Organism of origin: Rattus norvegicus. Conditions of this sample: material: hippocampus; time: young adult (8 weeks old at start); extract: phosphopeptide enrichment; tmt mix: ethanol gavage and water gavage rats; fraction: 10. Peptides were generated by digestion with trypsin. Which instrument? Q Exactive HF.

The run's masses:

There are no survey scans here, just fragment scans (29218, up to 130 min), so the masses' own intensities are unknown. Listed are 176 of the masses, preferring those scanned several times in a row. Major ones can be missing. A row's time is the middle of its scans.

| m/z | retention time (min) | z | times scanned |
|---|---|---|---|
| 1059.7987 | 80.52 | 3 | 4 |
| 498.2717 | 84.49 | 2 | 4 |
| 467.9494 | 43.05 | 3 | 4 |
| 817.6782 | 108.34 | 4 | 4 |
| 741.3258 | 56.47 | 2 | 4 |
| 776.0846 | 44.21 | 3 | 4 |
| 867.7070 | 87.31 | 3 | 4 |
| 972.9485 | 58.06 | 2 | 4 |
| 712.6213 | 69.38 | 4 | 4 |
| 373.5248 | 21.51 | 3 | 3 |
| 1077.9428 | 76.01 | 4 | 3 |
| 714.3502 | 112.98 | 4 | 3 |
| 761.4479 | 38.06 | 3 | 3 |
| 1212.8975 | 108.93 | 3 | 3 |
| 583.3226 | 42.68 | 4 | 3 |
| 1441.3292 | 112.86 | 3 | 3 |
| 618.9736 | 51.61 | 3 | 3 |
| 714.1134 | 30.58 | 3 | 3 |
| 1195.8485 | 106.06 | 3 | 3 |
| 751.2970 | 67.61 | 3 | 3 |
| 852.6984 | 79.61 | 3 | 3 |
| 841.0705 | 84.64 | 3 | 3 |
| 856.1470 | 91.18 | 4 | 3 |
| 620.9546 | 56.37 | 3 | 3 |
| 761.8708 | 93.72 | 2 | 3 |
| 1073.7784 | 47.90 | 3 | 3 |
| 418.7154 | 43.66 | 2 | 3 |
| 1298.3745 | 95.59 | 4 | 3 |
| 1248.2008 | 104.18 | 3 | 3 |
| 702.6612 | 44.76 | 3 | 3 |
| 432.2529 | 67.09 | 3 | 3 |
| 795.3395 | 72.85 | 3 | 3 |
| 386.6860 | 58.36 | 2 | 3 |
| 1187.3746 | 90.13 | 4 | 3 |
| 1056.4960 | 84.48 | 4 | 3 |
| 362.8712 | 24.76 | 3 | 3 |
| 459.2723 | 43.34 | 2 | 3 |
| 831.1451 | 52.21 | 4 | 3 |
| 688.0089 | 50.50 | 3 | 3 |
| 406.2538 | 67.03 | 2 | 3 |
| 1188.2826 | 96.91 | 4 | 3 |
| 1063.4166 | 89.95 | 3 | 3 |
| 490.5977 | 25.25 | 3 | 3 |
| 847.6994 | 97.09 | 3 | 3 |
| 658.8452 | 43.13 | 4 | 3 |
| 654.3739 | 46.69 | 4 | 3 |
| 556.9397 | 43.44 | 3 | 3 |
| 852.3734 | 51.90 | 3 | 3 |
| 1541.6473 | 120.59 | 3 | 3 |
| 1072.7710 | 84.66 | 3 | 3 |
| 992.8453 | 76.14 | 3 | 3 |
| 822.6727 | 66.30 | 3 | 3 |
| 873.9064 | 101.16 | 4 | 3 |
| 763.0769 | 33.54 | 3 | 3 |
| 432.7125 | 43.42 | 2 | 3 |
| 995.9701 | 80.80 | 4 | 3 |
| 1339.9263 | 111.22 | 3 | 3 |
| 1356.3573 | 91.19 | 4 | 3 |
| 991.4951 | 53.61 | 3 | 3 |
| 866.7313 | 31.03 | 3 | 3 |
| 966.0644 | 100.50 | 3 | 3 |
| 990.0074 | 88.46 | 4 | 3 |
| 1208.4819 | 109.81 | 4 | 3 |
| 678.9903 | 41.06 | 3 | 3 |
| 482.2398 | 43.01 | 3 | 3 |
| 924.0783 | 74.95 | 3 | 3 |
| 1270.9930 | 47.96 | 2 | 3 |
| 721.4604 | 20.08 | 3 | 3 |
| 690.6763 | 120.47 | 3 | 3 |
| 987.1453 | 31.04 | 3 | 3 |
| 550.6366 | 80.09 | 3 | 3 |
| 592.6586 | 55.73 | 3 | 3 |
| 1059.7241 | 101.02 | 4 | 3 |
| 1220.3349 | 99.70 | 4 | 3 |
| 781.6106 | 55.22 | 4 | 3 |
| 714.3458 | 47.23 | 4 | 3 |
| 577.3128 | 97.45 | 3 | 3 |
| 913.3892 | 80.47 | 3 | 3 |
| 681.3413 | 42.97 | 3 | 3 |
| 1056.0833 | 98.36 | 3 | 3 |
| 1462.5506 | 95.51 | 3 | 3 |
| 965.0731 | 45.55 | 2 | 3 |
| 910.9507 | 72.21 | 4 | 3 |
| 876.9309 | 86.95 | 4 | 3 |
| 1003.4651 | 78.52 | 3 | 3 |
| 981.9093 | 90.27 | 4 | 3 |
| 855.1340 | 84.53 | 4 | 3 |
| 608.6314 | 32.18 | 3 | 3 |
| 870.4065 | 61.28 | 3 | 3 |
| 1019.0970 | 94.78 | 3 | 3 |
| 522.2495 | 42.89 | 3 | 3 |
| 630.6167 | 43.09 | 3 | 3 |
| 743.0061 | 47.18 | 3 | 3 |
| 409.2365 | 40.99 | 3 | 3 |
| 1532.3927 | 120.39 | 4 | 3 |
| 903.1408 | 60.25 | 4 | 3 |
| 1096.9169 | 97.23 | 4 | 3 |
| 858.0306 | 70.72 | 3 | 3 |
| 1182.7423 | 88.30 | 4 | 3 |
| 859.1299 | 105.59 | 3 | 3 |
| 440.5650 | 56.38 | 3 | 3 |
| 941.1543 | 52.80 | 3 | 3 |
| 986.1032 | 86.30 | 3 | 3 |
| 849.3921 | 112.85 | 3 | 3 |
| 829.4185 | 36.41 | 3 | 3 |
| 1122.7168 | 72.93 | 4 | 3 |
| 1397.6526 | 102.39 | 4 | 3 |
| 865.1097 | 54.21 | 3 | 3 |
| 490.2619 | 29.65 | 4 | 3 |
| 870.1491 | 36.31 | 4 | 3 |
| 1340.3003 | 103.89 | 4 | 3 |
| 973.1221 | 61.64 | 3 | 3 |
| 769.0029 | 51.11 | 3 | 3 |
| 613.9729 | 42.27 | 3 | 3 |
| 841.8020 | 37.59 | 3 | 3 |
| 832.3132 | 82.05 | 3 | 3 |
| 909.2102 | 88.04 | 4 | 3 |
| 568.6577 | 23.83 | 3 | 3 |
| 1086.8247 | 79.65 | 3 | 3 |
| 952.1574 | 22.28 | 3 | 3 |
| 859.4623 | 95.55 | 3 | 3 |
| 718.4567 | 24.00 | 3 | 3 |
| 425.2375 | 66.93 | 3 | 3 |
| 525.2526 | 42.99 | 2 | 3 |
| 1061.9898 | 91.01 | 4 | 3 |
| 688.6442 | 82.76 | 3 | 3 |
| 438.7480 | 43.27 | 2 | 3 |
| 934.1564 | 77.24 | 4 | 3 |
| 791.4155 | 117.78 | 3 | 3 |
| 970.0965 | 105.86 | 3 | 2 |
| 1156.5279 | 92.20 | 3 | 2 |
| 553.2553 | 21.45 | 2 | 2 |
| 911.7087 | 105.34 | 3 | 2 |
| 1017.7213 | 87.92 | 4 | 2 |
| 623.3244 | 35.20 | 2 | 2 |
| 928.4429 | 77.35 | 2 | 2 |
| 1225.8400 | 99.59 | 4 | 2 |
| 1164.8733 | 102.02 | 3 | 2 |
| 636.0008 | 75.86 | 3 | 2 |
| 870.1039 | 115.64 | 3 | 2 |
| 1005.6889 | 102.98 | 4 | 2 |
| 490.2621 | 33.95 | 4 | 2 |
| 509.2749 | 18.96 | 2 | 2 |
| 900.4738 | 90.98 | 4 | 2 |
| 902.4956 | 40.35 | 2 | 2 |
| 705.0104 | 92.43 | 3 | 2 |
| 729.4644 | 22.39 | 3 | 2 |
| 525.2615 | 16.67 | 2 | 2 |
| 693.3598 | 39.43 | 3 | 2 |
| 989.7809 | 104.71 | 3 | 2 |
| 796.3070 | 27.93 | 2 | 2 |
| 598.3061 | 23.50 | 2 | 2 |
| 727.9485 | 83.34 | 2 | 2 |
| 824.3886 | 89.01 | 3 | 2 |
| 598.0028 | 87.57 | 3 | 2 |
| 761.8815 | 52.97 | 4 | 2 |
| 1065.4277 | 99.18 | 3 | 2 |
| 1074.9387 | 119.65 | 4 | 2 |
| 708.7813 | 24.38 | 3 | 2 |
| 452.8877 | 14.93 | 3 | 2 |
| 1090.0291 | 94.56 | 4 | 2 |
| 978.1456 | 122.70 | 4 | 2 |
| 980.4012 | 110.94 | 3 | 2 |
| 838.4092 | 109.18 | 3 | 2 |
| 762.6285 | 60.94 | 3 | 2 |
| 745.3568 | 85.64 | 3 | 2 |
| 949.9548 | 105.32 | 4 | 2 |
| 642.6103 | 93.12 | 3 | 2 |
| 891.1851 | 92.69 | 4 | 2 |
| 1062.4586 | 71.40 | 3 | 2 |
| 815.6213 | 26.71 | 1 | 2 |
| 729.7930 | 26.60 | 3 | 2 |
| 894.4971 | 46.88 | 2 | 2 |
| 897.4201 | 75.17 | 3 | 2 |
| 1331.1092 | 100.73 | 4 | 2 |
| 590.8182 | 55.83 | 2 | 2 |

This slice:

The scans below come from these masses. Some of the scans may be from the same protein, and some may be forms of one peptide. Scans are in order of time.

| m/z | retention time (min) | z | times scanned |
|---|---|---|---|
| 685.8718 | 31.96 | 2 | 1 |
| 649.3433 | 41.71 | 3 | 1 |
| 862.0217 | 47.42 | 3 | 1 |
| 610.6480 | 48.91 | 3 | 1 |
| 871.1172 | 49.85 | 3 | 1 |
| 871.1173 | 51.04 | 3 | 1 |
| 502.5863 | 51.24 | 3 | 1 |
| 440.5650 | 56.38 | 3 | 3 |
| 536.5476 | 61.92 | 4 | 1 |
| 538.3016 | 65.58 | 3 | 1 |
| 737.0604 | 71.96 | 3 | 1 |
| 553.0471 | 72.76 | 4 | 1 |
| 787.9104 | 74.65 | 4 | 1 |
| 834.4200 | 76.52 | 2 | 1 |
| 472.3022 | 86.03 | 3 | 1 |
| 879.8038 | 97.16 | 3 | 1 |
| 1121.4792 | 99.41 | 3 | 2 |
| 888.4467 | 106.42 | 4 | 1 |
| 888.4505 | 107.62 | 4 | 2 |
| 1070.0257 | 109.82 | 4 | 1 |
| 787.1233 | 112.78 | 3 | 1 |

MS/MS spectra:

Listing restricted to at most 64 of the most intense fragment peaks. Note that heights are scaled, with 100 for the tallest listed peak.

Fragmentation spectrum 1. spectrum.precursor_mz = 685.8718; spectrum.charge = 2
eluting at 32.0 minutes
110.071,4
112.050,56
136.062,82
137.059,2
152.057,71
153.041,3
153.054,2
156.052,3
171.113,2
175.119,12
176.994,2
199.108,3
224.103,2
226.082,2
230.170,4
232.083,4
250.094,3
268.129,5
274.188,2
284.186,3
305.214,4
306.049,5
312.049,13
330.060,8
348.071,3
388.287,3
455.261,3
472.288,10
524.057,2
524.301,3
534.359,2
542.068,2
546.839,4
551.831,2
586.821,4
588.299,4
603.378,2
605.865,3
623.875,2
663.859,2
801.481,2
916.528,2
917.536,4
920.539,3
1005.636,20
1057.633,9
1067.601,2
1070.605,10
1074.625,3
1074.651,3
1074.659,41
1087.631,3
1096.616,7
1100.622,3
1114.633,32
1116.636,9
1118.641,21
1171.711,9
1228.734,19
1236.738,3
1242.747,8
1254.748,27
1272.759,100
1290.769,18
Suggested sequence: no reliable match

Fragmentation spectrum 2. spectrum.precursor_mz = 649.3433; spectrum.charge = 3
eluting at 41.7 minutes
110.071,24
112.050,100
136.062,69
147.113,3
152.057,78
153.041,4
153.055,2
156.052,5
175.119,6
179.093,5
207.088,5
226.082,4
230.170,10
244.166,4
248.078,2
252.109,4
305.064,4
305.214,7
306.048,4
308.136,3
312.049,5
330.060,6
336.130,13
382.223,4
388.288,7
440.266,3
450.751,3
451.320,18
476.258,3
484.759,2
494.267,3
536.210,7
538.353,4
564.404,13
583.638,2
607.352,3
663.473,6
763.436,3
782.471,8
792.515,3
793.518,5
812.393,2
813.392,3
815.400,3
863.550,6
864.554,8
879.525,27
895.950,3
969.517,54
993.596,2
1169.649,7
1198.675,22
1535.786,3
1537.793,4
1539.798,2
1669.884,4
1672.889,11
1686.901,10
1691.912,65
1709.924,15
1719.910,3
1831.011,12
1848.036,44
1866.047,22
Suggested sequence: [TMTpro]-SSQRHS[Phospho]PPFSK[TMTpro], 99%
Protein: B-cell linker protein (Blnk, Q4KM52)
Fragment matches: {"969.52": "b6-H3PO4", "879.53": "y5", "110.07": "H immonium", "451.32": "y1", "782.47": "y4", "305.21": "whole tag", "538.35": "y2", "382.22": "b4++", "450.75": "b5++", "440.27": "y5++", "763.44": "b4"}

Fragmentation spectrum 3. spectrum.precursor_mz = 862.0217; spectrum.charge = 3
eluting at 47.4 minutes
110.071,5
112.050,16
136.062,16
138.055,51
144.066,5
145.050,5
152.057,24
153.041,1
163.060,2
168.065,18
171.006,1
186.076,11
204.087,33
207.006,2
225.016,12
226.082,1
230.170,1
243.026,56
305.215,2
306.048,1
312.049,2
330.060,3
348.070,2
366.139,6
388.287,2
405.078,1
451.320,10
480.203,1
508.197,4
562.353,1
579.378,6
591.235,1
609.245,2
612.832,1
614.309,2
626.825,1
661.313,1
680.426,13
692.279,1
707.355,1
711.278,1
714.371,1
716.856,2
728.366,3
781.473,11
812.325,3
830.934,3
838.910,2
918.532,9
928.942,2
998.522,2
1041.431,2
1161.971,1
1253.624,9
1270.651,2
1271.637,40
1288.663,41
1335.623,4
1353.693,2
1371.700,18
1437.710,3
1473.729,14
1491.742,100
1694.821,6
Suggested sequence: unidentified

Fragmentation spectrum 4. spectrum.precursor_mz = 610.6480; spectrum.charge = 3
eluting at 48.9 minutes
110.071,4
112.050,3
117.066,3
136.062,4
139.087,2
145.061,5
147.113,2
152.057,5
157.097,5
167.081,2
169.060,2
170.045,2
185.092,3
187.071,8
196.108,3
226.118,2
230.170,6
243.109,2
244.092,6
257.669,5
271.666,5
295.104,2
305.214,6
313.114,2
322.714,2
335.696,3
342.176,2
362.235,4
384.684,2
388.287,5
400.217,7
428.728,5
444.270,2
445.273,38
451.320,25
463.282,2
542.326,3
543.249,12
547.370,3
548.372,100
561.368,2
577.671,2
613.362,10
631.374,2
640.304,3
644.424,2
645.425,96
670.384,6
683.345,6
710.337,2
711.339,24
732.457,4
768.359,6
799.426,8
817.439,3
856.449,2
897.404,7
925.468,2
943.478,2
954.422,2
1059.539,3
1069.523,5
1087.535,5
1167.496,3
Suggested sequence: [TMTpro]-GT[Phospho]PAGEGSGSPPK[TMTpro], 99%
Protein: Alpha-adducin (Add1, Q63028)
Fragment matches: {"548.37": "y2", "645.43": "y3", "445.27": "b2-H3PO4", "451.32": "y1", "711.34": "b4", "543.25": "b2", "613.36": "b4-H3PO4", "799.43": "b6-H3PO4", "187.07": "GE internal", "897.40": "b6", "244.09": "GEG internal", "768.36": "b5", "670.38": "b5-H3PO4", "305.21": "whole tag", "683.35": "a4", "1087.54": "b10-H3PO4", "145.06": "GS internal", "157.10": "SP-CO internal", "362.24": "b1", "732.46": "y4", "117.07": "GS-CO internal", "542.33": "b3-H3PO4", "1167.50": "b10-H2O", "640.30": "b3", "185.09": "SP internal", "167.08": "SP-H2O internal", "856.45": "b7-H3PO4", "954.42": "b7", "169.06": "GE-H2O internal", "943.48": "b8-H3PO4", "226.12": "PAG internal"}

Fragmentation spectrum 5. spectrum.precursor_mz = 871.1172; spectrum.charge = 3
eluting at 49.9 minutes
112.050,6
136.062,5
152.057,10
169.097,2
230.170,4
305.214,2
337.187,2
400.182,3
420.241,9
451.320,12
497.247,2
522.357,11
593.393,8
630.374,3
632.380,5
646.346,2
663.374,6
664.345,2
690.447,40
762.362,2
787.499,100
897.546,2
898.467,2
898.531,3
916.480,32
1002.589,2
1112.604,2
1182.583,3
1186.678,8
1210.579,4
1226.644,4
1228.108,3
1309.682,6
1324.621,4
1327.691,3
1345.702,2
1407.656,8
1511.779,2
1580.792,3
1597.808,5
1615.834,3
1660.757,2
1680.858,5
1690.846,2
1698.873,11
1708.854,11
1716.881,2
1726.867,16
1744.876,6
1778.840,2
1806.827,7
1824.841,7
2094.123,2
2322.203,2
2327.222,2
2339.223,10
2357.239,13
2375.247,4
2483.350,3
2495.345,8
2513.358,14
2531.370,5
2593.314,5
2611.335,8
Suggested sequence: [TMTpro]-N[Deamidated]S[Phospho]RPSSPVNTPSSQPPAAK[TMTpro], 90%
Protein: ENAH, actin regulator (Enah, A0A8I6GMP8)
Fragment matches: {"787.50": "y5", "690.45": "y4", "916.48": "b6-H3PO4", "1726.87": "b14-H3PO4", "451.32": "y1", "522.36": "y2", "420.24": "b1", "593.39": "y3", "1186.68": "y9", "1407.66": "b10-H2O", "2611.34": "prec", "1806.83": "b14-H2O", "1824.84": "b14", "1324.62": "b9", "1226.64": "b9-H3PO4", "1210.58": "b8", "1182.58": "a8", "898.53": "y6-NH3", "1327.69": "b10-H3PO4", "400.18": "NTPS internal", "1511.78": "b12-H3PO4", "1002.59": "y7", "2094.12": "y18-H3PO4", "664.35": "b10-H3PO4++", "1112.60": "b8-H3PO4", "305.21": "whole tag", "169.10": "PA internal", "337.19": "PPAA internal"}

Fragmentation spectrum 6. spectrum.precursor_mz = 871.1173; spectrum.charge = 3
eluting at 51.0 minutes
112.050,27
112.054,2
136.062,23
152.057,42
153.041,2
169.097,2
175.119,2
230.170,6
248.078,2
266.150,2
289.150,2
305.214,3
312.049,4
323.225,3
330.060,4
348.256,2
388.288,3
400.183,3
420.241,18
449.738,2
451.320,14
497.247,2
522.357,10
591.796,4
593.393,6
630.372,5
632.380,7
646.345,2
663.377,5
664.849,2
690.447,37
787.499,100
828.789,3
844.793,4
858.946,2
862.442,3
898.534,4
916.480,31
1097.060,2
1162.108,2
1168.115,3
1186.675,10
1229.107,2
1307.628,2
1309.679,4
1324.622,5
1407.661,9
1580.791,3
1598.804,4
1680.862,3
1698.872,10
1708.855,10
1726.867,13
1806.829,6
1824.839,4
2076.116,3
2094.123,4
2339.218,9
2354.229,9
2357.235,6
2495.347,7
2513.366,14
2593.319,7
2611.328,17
Same precursor as scan 5. A modification may sit on another residue here, which would move the fragments between the two sites. The peaks in common include scan 5's b1, b14, y1, y2, y3, y4, y5 and y9.
Suggested sequence: [TMTpro]-N[Deamidated]SRPSSPVNT[Phospho]PSSQPPAAK[TMTpro], 90%
Protein: ENAH, actin regulator (Enah, A0A8I6GMP8)
Fragment matches: {"787.50": "y5", "690.45": "y4", "916.48": "b6-H2O", "420.24": "b1", "2611.33": "prec", "451.32": "y1", "1726.87": "b14-H3PO4", "522.36": "y2", "1186.68": "y9", "1407.66": "b10-H2O", "593.39": "y3", "1806.83": "b14-H2O", "663.38": "b3", "2094.12": "y18-H3PO4", "898.53": "y6-NH3", "1598.80": "b13-H3PO4", "1824.84": "b14", "305.21": "whole tag", "1580.79": "y12", "400.18": "PSSQ internal", "646.35": "b3-NH3", "169.10": "PA internal", "266.15": "PPA internal"}

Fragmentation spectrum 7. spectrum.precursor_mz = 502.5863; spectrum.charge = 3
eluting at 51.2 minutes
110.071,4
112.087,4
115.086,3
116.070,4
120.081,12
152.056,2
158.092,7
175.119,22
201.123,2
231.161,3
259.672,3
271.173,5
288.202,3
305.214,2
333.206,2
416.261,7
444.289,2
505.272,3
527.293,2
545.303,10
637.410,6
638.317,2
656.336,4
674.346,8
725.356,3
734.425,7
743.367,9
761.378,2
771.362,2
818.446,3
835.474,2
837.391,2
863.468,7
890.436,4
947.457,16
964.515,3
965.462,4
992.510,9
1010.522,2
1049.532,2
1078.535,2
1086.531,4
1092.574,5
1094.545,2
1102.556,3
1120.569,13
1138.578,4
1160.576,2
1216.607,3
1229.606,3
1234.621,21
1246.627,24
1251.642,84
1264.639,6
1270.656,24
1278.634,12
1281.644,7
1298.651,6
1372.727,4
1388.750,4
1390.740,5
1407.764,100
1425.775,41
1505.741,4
Suggested sequence: [TMTpro]-RGFS[Phospho]EEQLR, 99%
Protein: Transgelin-3 (Tagln3, P37805)
Fragment matches: {"175.12": "y1", "947.46": "y8-H3PO4", "1120.57": "b7-H3PO4", "120.08": "F immonium", "545.30": "y4", "743.37": "y6-H3PO4", "992.51": "b6-H3PO4", "674.35": "y5", "734.43": "b4-H3PO4", "416.26": "y3", "158.09": "y1-NH3", "863.47": "b5-H3PO4", "637.41": "a3", "271.17": "y2-NH3", "112.09": "R-NH3 immonium", "1505.74": "prec", "656.34": "y5-H2O", "890.44": "y7-H3PO4", "231.16": "b1++", "288.20": "y2", "259.67": "b2++", "305.21": "whole tag", "527.29": "y4-H2O", "333.21": "b3++"}

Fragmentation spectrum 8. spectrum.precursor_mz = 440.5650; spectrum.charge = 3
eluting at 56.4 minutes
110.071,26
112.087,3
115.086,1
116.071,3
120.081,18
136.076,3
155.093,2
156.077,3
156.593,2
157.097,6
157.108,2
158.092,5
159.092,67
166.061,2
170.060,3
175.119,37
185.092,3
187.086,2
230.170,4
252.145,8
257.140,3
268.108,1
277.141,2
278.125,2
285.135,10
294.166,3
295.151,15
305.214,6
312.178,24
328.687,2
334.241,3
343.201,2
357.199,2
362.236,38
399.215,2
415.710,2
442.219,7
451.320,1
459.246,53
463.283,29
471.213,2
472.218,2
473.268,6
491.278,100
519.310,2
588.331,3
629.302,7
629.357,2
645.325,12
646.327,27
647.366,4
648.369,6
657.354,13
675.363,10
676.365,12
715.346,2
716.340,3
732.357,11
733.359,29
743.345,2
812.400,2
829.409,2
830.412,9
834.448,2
Suggested sequence: [TMTpro]-GEPSWFHR, 99%
Protein: Transgelin-3 (Tagln3, P37805)
Fragment matches: {"491.28": "b2", "159.09": "W immonium", "459.25": "y3", "362.24": "b1", "175.12": "y1", "463.28": "a2", "110.07": "H immonium", "312.18": "y2", "120.08": "F immonium", "295.15": "y2-NH3", "657.35": "b4-H2O", "645.33": "y4", "732.36": "y5", "285.14": "FH internal", "675.36": "b4", "442.22": "y3-NH3", "473.27": "b2-H2O", "157.10": "PS-CO internal", "305.21": "whole tag", "158.09": "y1-NH3", "647.37": "a4", "334.24": "a1", "294.17": "y2-H2O", "257.14": "FH-CO internal", "588.33": "b3", "185.09": "PS internal", "112.09": "R-NH3 immonium", "156.59": "y2++", "829.41": "y6", "157.11": "y1-H2O", "277.14": "y6+++", "471.21": "y7-NH3++"}

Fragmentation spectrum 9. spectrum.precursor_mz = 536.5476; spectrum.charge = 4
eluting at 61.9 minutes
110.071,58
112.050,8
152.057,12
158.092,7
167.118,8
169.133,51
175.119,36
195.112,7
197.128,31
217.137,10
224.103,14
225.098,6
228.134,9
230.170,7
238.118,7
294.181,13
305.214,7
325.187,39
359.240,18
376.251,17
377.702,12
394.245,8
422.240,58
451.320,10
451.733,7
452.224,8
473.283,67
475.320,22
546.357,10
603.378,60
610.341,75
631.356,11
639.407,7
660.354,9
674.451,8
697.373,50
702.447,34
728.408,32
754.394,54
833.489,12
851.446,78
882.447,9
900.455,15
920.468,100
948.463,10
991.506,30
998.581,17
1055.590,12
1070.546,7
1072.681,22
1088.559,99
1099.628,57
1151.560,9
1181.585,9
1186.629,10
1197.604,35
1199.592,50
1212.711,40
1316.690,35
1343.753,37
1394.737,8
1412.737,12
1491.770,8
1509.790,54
Suggested sequence: [TMTpro]-AVAGVMIT[Phospho]ASHNRK[TMTpro], 50% or [TMTpro]-AVAGVMITAS[Phospho]HNRK[TMTpro], 50%
These differ only in where the modification sits.
Protein: RCG40012, isoform CRA_a (Pgm2l1, A6I6M0)
Fragment matches (first sequence): {"473.28": "y5++", "603.38": "b4", "110.07": "H immonium", "1099.63": "y7-H3PO4", "1212.71": "y8-H3PO4", "1343.75": "y9-H3PO4", "1197.60": "y7", "702.45": "b5", "475.32": "b2", "998.58": "y6-H2O", "376.25": "b1", "833.49": "b6", "546.36": "b3", "451.32": "y1", "228.13": "VAG internal", "674.45": "a5", "305.21": "whole tag"}

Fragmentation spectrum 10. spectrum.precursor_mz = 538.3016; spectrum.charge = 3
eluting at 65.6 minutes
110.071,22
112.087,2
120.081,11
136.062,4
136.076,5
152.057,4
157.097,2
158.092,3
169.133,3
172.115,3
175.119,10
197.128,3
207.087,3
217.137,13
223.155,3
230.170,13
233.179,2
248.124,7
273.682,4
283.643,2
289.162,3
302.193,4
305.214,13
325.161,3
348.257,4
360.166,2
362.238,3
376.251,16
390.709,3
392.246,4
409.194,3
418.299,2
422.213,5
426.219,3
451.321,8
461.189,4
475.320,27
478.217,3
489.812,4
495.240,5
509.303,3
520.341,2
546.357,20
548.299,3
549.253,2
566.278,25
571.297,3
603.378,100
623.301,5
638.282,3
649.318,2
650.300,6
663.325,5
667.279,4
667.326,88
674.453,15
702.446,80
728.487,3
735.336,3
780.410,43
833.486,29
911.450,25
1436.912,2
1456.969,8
Suggested sequence: [TMTpro]-AVAGVMITAS[Dehydrated]HNR, 90%
Protein: RCG40012, isoform CRA_a (Pgm2l1, A6I6M0)
Fragment matches: {"603.38": "b4", "667.33": "y6", "702.45": "b5", "780.41": "y7", "833.49": "b6", "475.32": "b2", "566.28": "y5", "911.45": "y8", "110.07": "H immonium", "546.36": "b3", "376.25": "b1", "674.45": "a5", "305.21": "whole tag", "175.12": "y1", "248.12": "y4++", "650.30": "y6-NH3", "495.24": "y4", "348.26": "a1", "426.22": "y3", "207.09": "S[Dehydrated]H internal", "390.71": "y7++", "478.22": "y4-NH3", "409.19": "y3-NH3", "289.16": "y2", "325.16": "y6-H2O++", "158.09": "y1-NH3", "283.64": "y5++", "649.32": "y6-H2O", "549.25": "y5-NH3", "112.09": "R-NH3 immonium", "157.10": "GV internal"}

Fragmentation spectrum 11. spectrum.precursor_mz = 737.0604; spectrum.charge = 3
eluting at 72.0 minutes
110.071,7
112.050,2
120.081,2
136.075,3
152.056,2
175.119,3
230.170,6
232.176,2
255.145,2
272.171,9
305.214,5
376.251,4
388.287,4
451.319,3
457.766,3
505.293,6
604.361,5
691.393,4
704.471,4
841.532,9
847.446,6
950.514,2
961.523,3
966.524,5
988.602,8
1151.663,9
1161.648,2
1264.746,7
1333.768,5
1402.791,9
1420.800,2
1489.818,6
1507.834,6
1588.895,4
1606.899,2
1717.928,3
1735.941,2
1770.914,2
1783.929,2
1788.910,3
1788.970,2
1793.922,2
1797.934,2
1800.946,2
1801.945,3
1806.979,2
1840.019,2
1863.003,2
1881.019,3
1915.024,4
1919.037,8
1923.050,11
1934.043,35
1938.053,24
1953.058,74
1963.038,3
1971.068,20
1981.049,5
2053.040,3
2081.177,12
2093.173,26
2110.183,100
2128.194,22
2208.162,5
Suggested sequence: [TMTpro]-AEVSSS[Phospho]IYFHK[TMTpro]PR, 85% or [TMTpro]-AEVSS[Phospho]SIYFHK[TMTpro]PR, 15%
These differ only in where the modification sits.
Protein: G-protein coupled receptor 37-like 1 (Gpr37l1, Q9QYC5)
Fragment matches (first sequence): {"1151.66": "y6", "841.53": "y4", "272.17": "y2", "988.60": "y5", "110.07": "H immonium", "1264.75": "y7", "847.45": "b6-H3PO4", "505.29": "b2", "1507.83": "y10-H3PO4", "604.36": "b3", "305.21": "whole tag", "1333.77": "y8-H3PO4", "691.39": "b4", "376.25": "b1", "704.47": "y3", "136.08": "Y immonium", "175.12": "y1", "1606.90": "y11-H3PO4", "1420.80": "y9-H3PO4", "1735.94": "y12-H3PO4", "1840.02": "b11-H3PO4", "120.08": "F immonium", "255.15": "y2-NH3"}

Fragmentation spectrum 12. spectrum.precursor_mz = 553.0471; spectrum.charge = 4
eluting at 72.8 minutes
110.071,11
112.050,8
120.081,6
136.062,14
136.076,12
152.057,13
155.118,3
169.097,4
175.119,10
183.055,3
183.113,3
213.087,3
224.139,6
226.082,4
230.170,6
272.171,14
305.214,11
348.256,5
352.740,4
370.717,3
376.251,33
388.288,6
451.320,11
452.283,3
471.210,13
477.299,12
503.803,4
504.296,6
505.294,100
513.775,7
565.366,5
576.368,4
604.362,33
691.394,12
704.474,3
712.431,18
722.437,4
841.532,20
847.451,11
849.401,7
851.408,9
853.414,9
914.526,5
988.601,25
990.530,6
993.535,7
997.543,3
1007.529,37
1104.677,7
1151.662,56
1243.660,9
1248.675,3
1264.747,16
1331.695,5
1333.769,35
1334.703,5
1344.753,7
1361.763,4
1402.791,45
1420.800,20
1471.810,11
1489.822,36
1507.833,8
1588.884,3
The same neutral mass as scan 11, in a different charge state. The peaks in common include scan 11's b4, y1, y2, y3, y4, y5, y6 and y7.
Suggested sequence: [TMTpro]-AEVSSS[Phospho]IYFHK[TMTpro]PR, 70% or [TMTpro]-AEVSS[Phospho]SIYFHK[TMTpro]PR, 25%
These differ only in where the modification sits.
Protein: G-protein coupled receptor 37-like 1 (Gpr37l1, Q9QYC5)
Fragment matches (first sequence): {"505.29": "b2", "1151.66": "y6", "1333.77": "y8-H3PO4", "376.25": "b1", "604.36": "b3", "988.60": "y5", "841.53": "y4", "1420.80": "y9-H3PO4", "1264.75": "y7", "272.17": "y2", "136.08": "Y immonium", "691.39": "b4", "477.30": "a2", "110.07": "H immonium", "847.45": "b6-H3PO4", "305.21": "whole tag", "175.12": "y1", "1507.83": "y10-H3PO4", "120.08": "F immonium", "348.26": "a1", "352.74": "y3++", "576.37": "a3", "704.47": "y3"}

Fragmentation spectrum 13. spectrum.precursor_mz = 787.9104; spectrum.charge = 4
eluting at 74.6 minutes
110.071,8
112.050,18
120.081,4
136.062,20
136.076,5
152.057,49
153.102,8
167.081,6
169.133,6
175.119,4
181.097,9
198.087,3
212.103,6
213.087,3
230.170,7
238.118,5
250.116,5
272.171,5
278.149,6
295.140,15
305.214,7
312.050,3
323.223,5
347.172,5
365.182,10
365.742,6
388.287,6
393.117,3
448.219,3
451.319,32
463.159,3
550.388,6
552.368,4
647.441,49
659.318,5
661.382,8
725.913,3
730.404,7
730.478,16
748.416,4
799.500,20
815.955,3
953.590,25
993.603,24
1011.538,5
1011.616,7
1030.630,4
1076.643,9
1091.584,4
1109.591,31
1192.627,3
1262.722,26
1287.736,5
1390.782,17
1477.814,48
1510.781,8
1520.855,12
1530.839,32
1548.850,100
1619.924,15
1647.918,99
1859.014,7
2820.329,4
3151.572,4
Suggested sequence: [TMTpro]-EK[TMTpro]SPPDQSAVPNT[Phospho]PPST[Phospho]PVK[TMTpro], 98%
Protein: Alpha-adducin (Add1, Q63028)
Fragment matches: {"1548.85": "b9", "1647.92": "b10", "647.44": "y3", "1477.81": "b8", "451.32": "y1", "1530.84": "b9-H2O", "1109.59": "y7", "1262.72": "b6", "953.59": "b3", "1390.78": "b7", "730.48": "y4-H3PO4", "1619.92": "a10", "1520.86": "a9", "305.21": "whole tag", "1859.01": "b12", "730.40": "b8-H2O++", "1011.62": "y7-H3PO4", "365.74": "y4-H3PO4++", "212.10": "PN internal", "550.39": "y2", "1091.58": "y7-H2O", "1192.63": "y8-H3PO4", "393.12": "PNT[Phospho] internal", "463.16": "T[Phospho]PPS internal", "213.09": "PD internal", "815.96": "b10-NH3++"}

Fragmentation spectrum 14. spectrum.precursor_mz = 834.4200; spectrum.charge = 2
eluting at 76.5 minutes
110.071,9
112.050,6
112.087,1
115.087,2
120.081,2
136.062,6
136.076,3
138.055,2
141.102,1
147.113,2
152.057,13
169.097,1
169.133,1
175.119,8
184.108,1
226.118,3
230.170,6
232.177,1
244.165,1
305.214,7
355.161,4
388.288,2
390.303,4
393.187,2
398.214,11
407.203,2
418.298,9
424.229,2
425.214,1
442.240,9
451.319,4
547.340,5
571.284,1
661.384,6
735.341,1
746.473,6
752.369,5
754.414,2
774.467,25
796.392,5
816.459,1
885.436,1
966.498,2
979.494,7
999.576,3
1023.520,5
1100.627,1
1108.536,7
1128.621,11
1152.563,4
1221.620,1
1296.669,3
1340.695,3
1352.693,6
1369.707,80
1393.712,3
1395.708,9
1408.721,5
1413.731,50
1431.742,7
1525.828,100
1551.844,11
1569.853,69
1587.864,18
Suggested sequence: [TMTpro]-LEGGLPQEPTS[Phospho]R, 60% or [TMTpro]-LEGGLPQEPT[Phospho]SR, 40%
These differ only in where the modification sits.
Protein: Alpha-adducin (Add1, Q63028)
Fragment matches (first sequence): {"774.47": "b5", "1128.62": "b8", "418.30": "b1", "442.24": "y4-H3PO4", "175.12": "y1", "305.21": "whole tag", "746.47": "a5", "661.38": "b4", "796.39": "y7-H3PO4", "1023.52": "y10-H3PO4", "547.34": "b2", "390.30": "a1", "1152.56": "y11-H3PO4", "999.58": "b7", "966.50": "y9-H3PO4", "1100.63": "a8", "112.09": "R-NH3 immonium", "571.28": "y5-H3PO4"}

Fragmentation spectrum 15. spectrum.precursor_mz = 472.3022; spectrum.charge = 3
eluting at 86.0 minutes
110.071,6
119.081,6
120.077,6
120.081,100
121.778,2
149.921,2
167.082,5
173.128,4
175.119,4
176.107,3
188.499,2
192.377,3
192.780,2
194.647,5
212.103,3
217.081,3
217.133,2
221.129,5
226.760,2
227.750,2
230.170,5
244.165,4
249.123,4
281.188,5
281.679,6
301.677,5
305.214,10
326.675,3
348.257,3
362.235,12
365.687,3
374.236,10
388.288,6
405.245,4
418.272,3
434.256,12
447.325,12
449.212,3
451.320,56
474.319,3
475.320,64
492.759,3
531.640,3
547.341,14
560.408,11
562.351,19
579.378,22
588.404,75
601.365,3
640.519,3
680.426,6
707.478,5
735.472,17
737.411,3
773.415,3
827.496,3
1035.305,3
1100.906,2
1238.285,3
Suggested sequence: no confident match

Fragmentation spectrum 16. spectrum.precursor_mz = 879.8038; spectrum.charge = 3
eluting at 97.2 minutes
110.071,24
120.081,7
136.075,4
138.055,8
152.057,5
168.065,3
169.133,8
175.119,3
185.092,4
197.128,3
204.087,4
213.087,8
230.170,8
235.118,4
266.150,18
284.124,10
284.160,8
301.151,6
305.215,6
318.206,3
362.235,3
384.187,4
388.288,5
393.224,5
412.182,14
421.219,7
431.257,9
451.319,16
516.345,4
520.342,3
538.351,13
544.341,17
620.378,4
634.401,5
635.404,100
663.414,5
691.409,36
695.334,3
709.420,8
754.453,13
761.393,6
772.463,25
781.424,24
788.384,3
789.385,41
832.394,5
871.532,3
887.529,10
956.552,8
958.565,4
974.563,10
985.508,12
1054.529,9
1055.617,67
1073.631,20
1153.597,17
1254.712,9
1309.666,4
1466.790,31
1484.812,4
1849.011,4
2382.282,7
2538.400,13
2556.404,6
Suggested sequence: [TMTpro]-GS[Phospho]IFPVSVPDAQPSVHPSK[TMTpro], 99%
Protein: Inositol 1,4,5-trisphosphate receptor (Itpr2, A0ABK0L0M5)
Fragment matches: {"635.40": "y3", "1055.62": "y7", "789.39": "b4", "691.41": "b4-H3PO4", "1466.79": "y11", "772.46": "y4", "110.07": "H immonium", "1073.63": "b8-H3PO4", "266.15": "PVS-H2O internal", "544.34": "b3-H3PO4", "1153.60": "b8-H2O", "451.32": "y1", "412.18": "PDAQ internal", "754.45": "y4-H2O", "538.35": "y2", "985.51": "b6", "887.53": "b6-H3PO4", "974.56": "b7-H3PO4", "284.12": "PDA internal", "1054.53": "b7-H2O", "431.26": "b2-H3PO4", "1254.71": "y9", "284.16": "PVS internal", "169.13": "PV-CO internal", "213.09": "PD internal", "120.08": "F immonium", "421.22": "PSVH internal", "305.22": "whole tag", "761.39": "a4", "1484.81": "b12-H3PO4", "958.57": "y6", "1849.01": "y15", "185.09": "PS internal", "235.12": "HP internal", "384.19": "AQPS internal", "362.24": "b1", "871.53": "y5", "318.21": "y3++", "520.34": "y2-H2O", "197.13": "PV internal"}

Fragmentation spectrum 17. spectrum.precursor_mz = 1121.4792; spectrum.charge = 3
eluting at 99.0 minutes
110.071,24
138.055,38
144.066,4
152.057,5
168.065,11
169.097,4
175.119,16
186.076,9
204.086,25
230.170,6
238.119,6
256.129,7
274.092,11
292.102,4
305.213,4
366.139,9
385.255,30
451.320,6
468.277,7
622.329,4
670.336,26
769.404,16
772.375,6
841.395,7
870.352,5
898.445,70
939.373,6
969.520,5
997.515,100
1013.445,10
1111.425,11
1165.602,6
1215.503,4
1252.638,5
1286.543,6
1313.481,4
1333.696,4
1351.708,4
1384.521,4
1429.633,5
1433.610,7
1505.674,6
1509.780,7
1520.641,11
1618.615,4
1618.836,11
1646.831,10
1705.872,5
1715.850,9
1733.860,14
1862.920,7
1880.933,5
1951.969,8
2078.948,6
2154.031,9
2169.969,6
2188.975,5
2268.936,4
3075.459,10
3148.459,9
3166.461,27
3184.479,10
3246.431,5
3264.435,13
Suggested sequence: [TMTpro]-YSDVEVPASVTGHSFASDGDS[Phospho]GTC[Carbamidomethyl]S[Phospho]PLR, 90% or [TMTpro]-YSDVEVPASVTGHSFASDGDS[Phospho]GT[Phospho]C[Carbamidomethyl]SPLR, 5%
These differ only in where the modification sits.
Protein: Alpha-adducin (Add1, Q63028)
Fragment matches (first sequence): {"997.52": "b6", "898.45": "b5", "385.26": "y3", "670.34": "b3", "110.07": "H immonium", "769.40": "b4", "175.12": "y1", "1733.86": "b14", "1618.84": "a13", "1111.43": "y10-H3PO4", "1646.83": "b13", "1715.85": "b14-H2O", "2154.03": "b18", "1951.97": "b16", "1862.92": "b15-H2O", "1509.78": "b12", "468.28": "b1", "256.13": "PAS internal", "1165.60": "b8", "238.12": "PAS-H2O internal", "939.37": "y8-H3PO4", "772.38": "y7-H3PO4", "1880.93": "b15", "870.35": "y7", "1705.87": "a14", "969.52": "a6", "1252.64": "b9", "1618.62": "y15-H3PO4", "1351.71": "b10", "1313.48": "y12-H3PO4", "1333.70": "b10-H2O", "1384.52": "y13-H3PO4", "305.21": "whole tag", "169.10": "PA internal"}

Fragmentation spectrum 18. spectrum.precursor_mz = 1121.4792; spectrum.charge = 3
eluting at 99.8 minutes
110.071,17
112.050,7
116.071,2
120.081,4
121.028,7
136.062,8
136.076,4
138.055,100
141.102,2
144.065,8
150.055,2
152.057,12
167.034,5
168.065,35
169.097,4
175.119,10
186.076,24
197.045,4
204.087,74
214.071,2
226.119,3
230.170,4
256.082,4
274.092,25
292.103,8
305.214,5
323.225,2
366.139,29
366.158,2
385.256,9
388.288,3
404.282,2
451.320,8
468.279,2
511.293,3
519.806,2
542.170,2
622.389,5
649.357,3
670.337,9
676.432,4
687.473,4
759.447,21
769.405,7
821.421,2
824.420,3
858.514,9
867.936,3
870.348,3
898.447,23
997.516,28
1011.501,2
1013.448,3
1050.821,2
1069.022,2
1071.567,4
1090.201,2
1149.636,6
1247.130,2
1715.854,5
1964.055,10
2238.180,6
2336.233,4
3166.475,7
Suggested sequence: [TMTpro]-YSDVEVPASVTGHS[Phospho]FASDGDSGTC[Carbamidomethyl]S[Phospho]PLR, 25% or [TMTpro]-YSDVEVPASVTGHSFASDGDS[Phospho]GTC[Carbamidomethyl]S[Phospho]PLR, 15% or [TMTpro]-YSDVEVPAS[Phospho]VTGHSFASDGDSGTC[Carbamidomethyl]S[Phospho]PLR, 15% or [TMTpro]-YSDVEVPASVTGHSFAS[Phospho]DGDSGTC[Carbamidomethyl]S[Phospho]PLR, 15%
These differ only in where the modification sits.
Protein: Alpha-adducin (Add1, Q63028), if the peptide is right
Fragment matches (first sequence): {"997.52": "b6", "898.45": "b5", "110.07": "H immonium", "175.12": "y1", "670.34": "b3", "385.26": "y3", "769.41": "b4", "1715.85": "b14-H3PO4", "305.21": "whole tag", "136.08": "Y immonium", "120.08": "F immonium", "870.35": "y7", "468.28": "b1"}

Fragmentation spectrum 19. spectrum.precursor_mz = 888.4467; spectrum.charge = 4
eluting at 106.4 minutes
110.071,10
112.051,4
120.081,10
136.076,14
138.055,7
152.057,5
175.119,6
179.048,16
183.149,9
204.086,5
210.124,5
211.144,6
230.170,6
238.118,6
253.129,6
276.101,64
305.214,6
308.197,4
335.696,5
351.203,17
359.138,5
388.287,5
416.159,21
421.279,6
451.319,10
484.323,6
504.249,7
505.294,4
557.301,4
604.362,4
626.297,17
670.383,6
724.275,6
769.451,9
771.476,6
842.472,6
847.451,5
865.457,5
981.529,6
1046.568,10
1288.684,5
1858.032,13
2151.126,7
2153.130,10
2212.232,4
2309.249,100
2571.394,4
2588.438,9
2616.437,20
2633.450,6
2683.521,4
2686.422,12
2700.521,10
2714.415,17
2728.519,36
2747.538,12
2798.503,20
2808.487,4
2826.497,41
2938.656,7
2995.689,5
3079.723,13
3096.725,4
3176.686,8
Suggested sequence: [TMTpro]-AEVSSSIYFHK[TMTpro]PRES[Phospho]PPLLPLGT[Phospho]PC[Carbamidomethyl], 99%
Protein: G-protein coupled receptor 37-like 1 (Gpr37l1, Q9QYC5)
Fragment matches: {"2309.25": "b15-H3PO4", "276.10": "y2", "416.16": "y4-H3PO4", "2616.44": "b18-H3PO4", "626.30": "y6-H3PO4", "2714.42": "b18", "179.05": "y1", "136.08": "Y immonium", "1858.03": "b11", "2686.42": "a18", "120.08": "F immonium", "1046.57": "y10-H3PO4", "110.07": "H immonium", "183.15": "PL-CO internal", "211.14": "PL internal", "421.28": "PPLL internal", "305.21": "whole tag", "724.28": "y6", "865.46": "b6", "847.45": "b6-H2O", "1288.68": "b9", "359.14": "y3-H3PO4", "505.29": "b2", "604.36": "b3", "308.20": "PPL internal"}

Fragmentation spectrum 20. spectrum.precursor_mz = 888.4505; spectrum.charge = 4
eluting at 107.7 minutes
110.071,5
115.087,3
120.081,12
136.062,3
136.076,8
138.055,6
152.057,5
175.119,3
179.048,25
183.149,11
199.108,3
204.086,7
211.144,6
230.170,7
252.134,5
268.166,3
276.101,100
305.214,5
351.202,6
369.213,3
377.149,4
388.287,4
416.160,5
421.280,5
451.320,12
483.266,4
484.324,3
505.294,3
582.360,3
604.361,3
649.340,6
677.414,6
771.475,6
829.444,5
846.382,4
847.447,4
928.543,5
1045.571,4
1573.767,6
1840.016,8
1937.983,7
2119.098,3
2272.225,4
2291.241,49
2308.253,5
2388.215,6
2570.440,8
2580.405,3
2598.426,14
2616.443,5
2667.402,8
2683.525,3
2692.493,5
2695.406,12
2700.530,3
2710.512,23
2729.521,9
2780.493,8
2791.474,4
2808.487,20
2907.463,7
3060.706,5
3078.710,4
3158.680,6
Suggested sequence: [TMTpro]-AEVS[Phospho]SSIYFHK[TMTpro]PRES[Phospho]PPLLPLGTPC[Carbamidomethyl], 20% or [TMTpro]-AEVSS[Phospho]SIYFHK[TMTpro]PRES[Phospho]PPLLPLGTPC[Carbamidomethyl], 15% or [TMTpro]-AEVS[Phospho]SSIYFHK[TMTpro]PRESPPLLPLGT[Phospho]PC[Carbamidomethyl], 15% or [TMTpro]-AEVSS[Phospho]SIYFHK[TMTpro]PRESPPLLPLGT[Phospho]PC[Carbamidomethyl], 10%
These differ only in where the modification sits.
Protein: G-protein coupled receptor 37-like 1 (Gpr37l1, Q9QYC5), if the peptide is right
Fragment matches (first sequence): {"276.10": "y2", "179.05": "y1", "120.08": "F immonium", "1840.02": "b11-H3PO4", "136.08": "Y immonium", "2907.46": "b19", "1937.98": "b11", "110.07": "H immonium", "305.21": "whole tag", "416.16": "y4-H2O", "421.28": "PPLL internal", "847.45": "b6-H3PO4", "377.15": "y3", "369.21": "PLGT internal", "604.36": "b3", "268.17": "PLG internal", "505.29": "b2"}

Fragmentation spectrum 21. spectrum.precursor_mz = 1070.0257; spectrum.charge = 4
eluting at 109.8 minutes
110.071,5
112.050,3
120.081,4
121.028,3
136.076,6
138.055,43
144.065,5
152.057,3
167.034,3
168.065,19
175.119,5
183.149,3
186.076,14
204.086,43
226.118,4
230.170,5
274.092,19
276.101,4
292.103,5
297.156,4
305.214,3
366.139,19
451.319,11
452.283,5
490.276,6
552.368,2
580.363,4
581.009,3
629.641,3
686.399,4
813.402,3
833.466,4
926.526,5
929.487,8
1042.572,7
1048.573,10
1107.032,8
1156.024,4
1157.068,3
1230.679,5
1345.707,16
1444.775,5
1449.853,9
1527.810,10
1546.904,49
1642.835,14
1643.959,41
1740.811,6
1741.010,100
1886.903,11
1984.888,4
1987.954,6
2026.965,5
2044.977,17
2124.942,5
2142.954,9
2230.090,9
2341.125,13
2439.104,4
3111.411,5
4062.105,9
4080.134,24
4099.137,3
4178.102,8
Suggested sequence: [TMTpro]-FPVREDLS[Phospho]DVT[Phospho]DEDTGPAQPPPPSK[TMTpro]FPVPAFR, 98%
Protein: Rab-like protein 6 (Rabl6, A6JT87)
Fragment matches: {"1741.01": "y13", "1546.90": "y11", "1643.96": "y12", "1345.71": "b9-H3PO4", "1048.57": "b6", "2142.95": "b16-H3PO4", "1449.85": "y10", "490.28": "y4", "1740.81": "b12-H3PO4", "175.12": "y1", "1444.78": "b10-H3PO4", "452.28": "b1", "1230.68": "b8-H3PO4", "926.53": "y14-NH3++", "1984.89": "b14-H3PO4", "120.08": "F immonium", "2439.10": "b19-H3PO4", "833.47": "y7", "226.12": "QP internal", "686.40": "y6", "1156.02": "b18-H3PO4++", "297.16": "PAQ internal", "305.21": "whole tag", "581.01": "y13+++", "813.40": "b11-H3PO4++"}

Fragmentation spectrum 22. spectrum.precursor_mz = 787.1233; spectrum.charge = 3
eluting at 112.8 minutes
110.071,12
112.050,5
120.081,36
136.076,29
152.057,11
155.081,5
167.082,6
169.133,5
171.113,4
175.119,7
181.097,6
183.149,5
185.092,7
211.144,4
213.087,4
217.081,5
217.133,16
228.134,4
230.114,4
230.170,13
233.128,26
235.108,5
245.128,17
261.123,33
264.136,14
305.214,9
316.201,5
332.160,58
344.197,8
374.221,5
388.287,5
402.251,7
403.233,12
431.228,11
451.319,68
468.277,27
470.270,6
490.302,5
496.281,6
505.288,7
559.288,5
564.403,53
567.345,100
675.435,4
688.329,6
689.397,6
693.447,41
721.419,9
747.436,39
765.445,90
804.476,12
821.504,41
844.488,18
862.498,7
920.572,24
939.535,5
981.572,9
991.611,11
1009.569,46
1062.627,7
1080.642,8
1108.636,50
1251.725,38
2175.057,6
Suggested sequence: [TMTpro]-YVPTPFVPYAVQELK[TMTpro], 99%
Protein: RCG40012, isoform CRA_a (Pgm2l1, A6I6M0)
Fragment matches: {"567.35": "b2", "765.45": "b4", "451.32": "y1", "332.16": "PYA internal", "564.40": "y2", "1108.64": "b7", "1009.57": "b6", "693.45": "y3", "821.50": "y4", "747.44": "b4-H2O", "1251.73": "y8", "120.08": "F immonium", "261.12": "PY internal", "136.08": "Y immonium", "468.28": "b1", "233.13": "PY-CO internal", "920.57": "y5", "844.49": "b5-H2O", "245.13": "PF internal", "217.13": "PF-CO internal", "804.48": "y4-NH3", "991.61": "y6", "431.23": "VPYA internal", "981.57": "a6", "305.21": "whole tag", "344.20": "PFV internal", "1080.64": "a7", "402.25": "y4-H2O++", "862.50": "b5", "688.33": "PYAVQE internal", "559.29": "PYAVQ internal", "235.11": "YA internal", "228.13": "VQ internal", "675.44": "y3-H2O", "171.11": "AV internal"}

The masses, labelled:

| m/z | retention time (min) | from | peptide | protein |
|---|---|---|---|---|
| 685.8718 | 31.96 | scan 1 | not assigned | - |
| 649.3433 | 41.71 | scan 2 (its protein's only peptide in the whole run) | [TMTpro]-SSQRHS[Phospho]PPFSK[TMTpro] | Blnk (rests on one peptide) |
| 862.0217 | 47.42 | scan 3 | not assigned | - |
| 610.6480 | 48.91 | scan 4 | [TMTpro]-GT[Phospho]PAGEGSGSPPK[TMTpro] | Add1 |
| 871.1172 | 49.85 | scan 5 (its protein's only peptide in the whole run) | [TMTpro]-N[Deamidated]S[Phospho]RPSSPVNTPSSQPPAAK[TMTpro] | Enah (rests on one peptide) |
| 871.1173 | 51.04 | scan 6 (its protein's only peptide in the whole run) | [TMTpro]-N[Deamidated]SRPSSPVNT[Phospho]PSSQPPAAK[TMTpro] | Enah (rests on one peptide) |
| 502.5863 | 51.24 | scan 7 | [TMTpro]-RGFS[Phospho]EEQLR | Tagln3 |
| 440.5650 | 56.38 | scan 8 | [TMTpro]-GEPSWFHR | Tagln3 |
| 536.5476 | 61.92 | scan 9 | [TMTpro]-AVAGVMIT[Phospho]ASHNRK[TMTpro] (site uncertain) | Pgm2l1 |
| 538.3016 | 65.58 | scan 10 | [TMTpro]-AVAGVMITAS[Dehydrated]HNR | Pgm2l1 |
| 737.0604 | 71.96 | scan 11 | [TMTpro]-AEVSSS[Phospho]IYFHK[TMTpro]PR (site uncertain) | Gpr37l1 |
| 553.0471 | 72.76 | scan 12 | [TMTpro]-AEVSSS[Phospho]IYFHK[TMTpro]PR (site uncertain) | Gpr37l1 |
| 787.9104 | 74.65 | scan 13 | [TMTpro]-EK[TMTpro]SPPDQSAVPNT[Phospho]PPST[Phospho]PVK[TMTpro] | Add1 |
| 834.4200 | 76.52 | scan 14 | [TMTpro]-LEGGLPQEPTS[Phospho]R (site uncertain) | Add1 |
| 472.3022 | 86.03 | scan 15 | not assigned | - |
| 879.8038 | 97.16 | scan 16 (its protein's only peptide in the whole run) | [TMTpro]-GS[Phospho]IFPVSVPDAQPSVHPSK[TMTpro] | Itpr2 (rests on one peptide) |
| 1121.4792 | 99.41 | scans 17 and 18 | [TMTpro]-YSDVEVPASVTGHSFASDGDS[Phospho]GTC[Carbamidomethyl]S[Phospho]PLR (site uncertain) | Add1 |
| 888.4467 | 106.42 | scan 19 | [TMTpro]-AEVSSSIYFHK[TMTpro]PRES[Phospho]PPLLPLGT[Phospho]PC[Carbamidomethyl] | Gpr37l1 |
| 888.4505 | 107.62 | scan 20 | [TMTpro]-AEVS[Phospho]SSIYFHK[TMTpro]PRES[Phospho]PPLLPLGTPC[Carbamidomethyl] (only a guess) | Gpr37l1, if the peptide is right |
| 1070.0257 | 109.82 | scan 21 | [TMTpro]-FPVREDLS[Phospho]DVT[Phospho]DEDTGPAQPPPPSK[TMTpro]FPVPAFR | Rabl6 |
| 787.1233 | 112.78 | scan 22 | [TMTpro]-YVPTPFVPYAVQELK[TMTpro] | Pgm2l1 |

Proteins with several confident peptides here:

- Scans 4, 13, 14 and 17: 4 peptides of Alpha-adducin (Add1, Q63028). These scans cover residues 357-369, 407-434 and 598-629 of its 735 residues. Scan 18 may belong here too.
- Scans 7 and 8: 2 peptides of Transgelin-3 (Tagln3, P37805). These scans cover residues 146-153 and 160-168 of its 199 residues.
- Scans 9, 10 and 22: 3 peptides of RCG40012, isoform CRA_a (Pgm2l1, A6I6M0). These scans cover residues 151-179 of its 621 residues.
- Scans 11, 12 and 19: 2 peptides of G-protein coupled receptor 37-like 1 (Gpr37l1, Q9QYC5). These scans cover residues 457-481 of its 481 residues. Scan 20 may belong here too.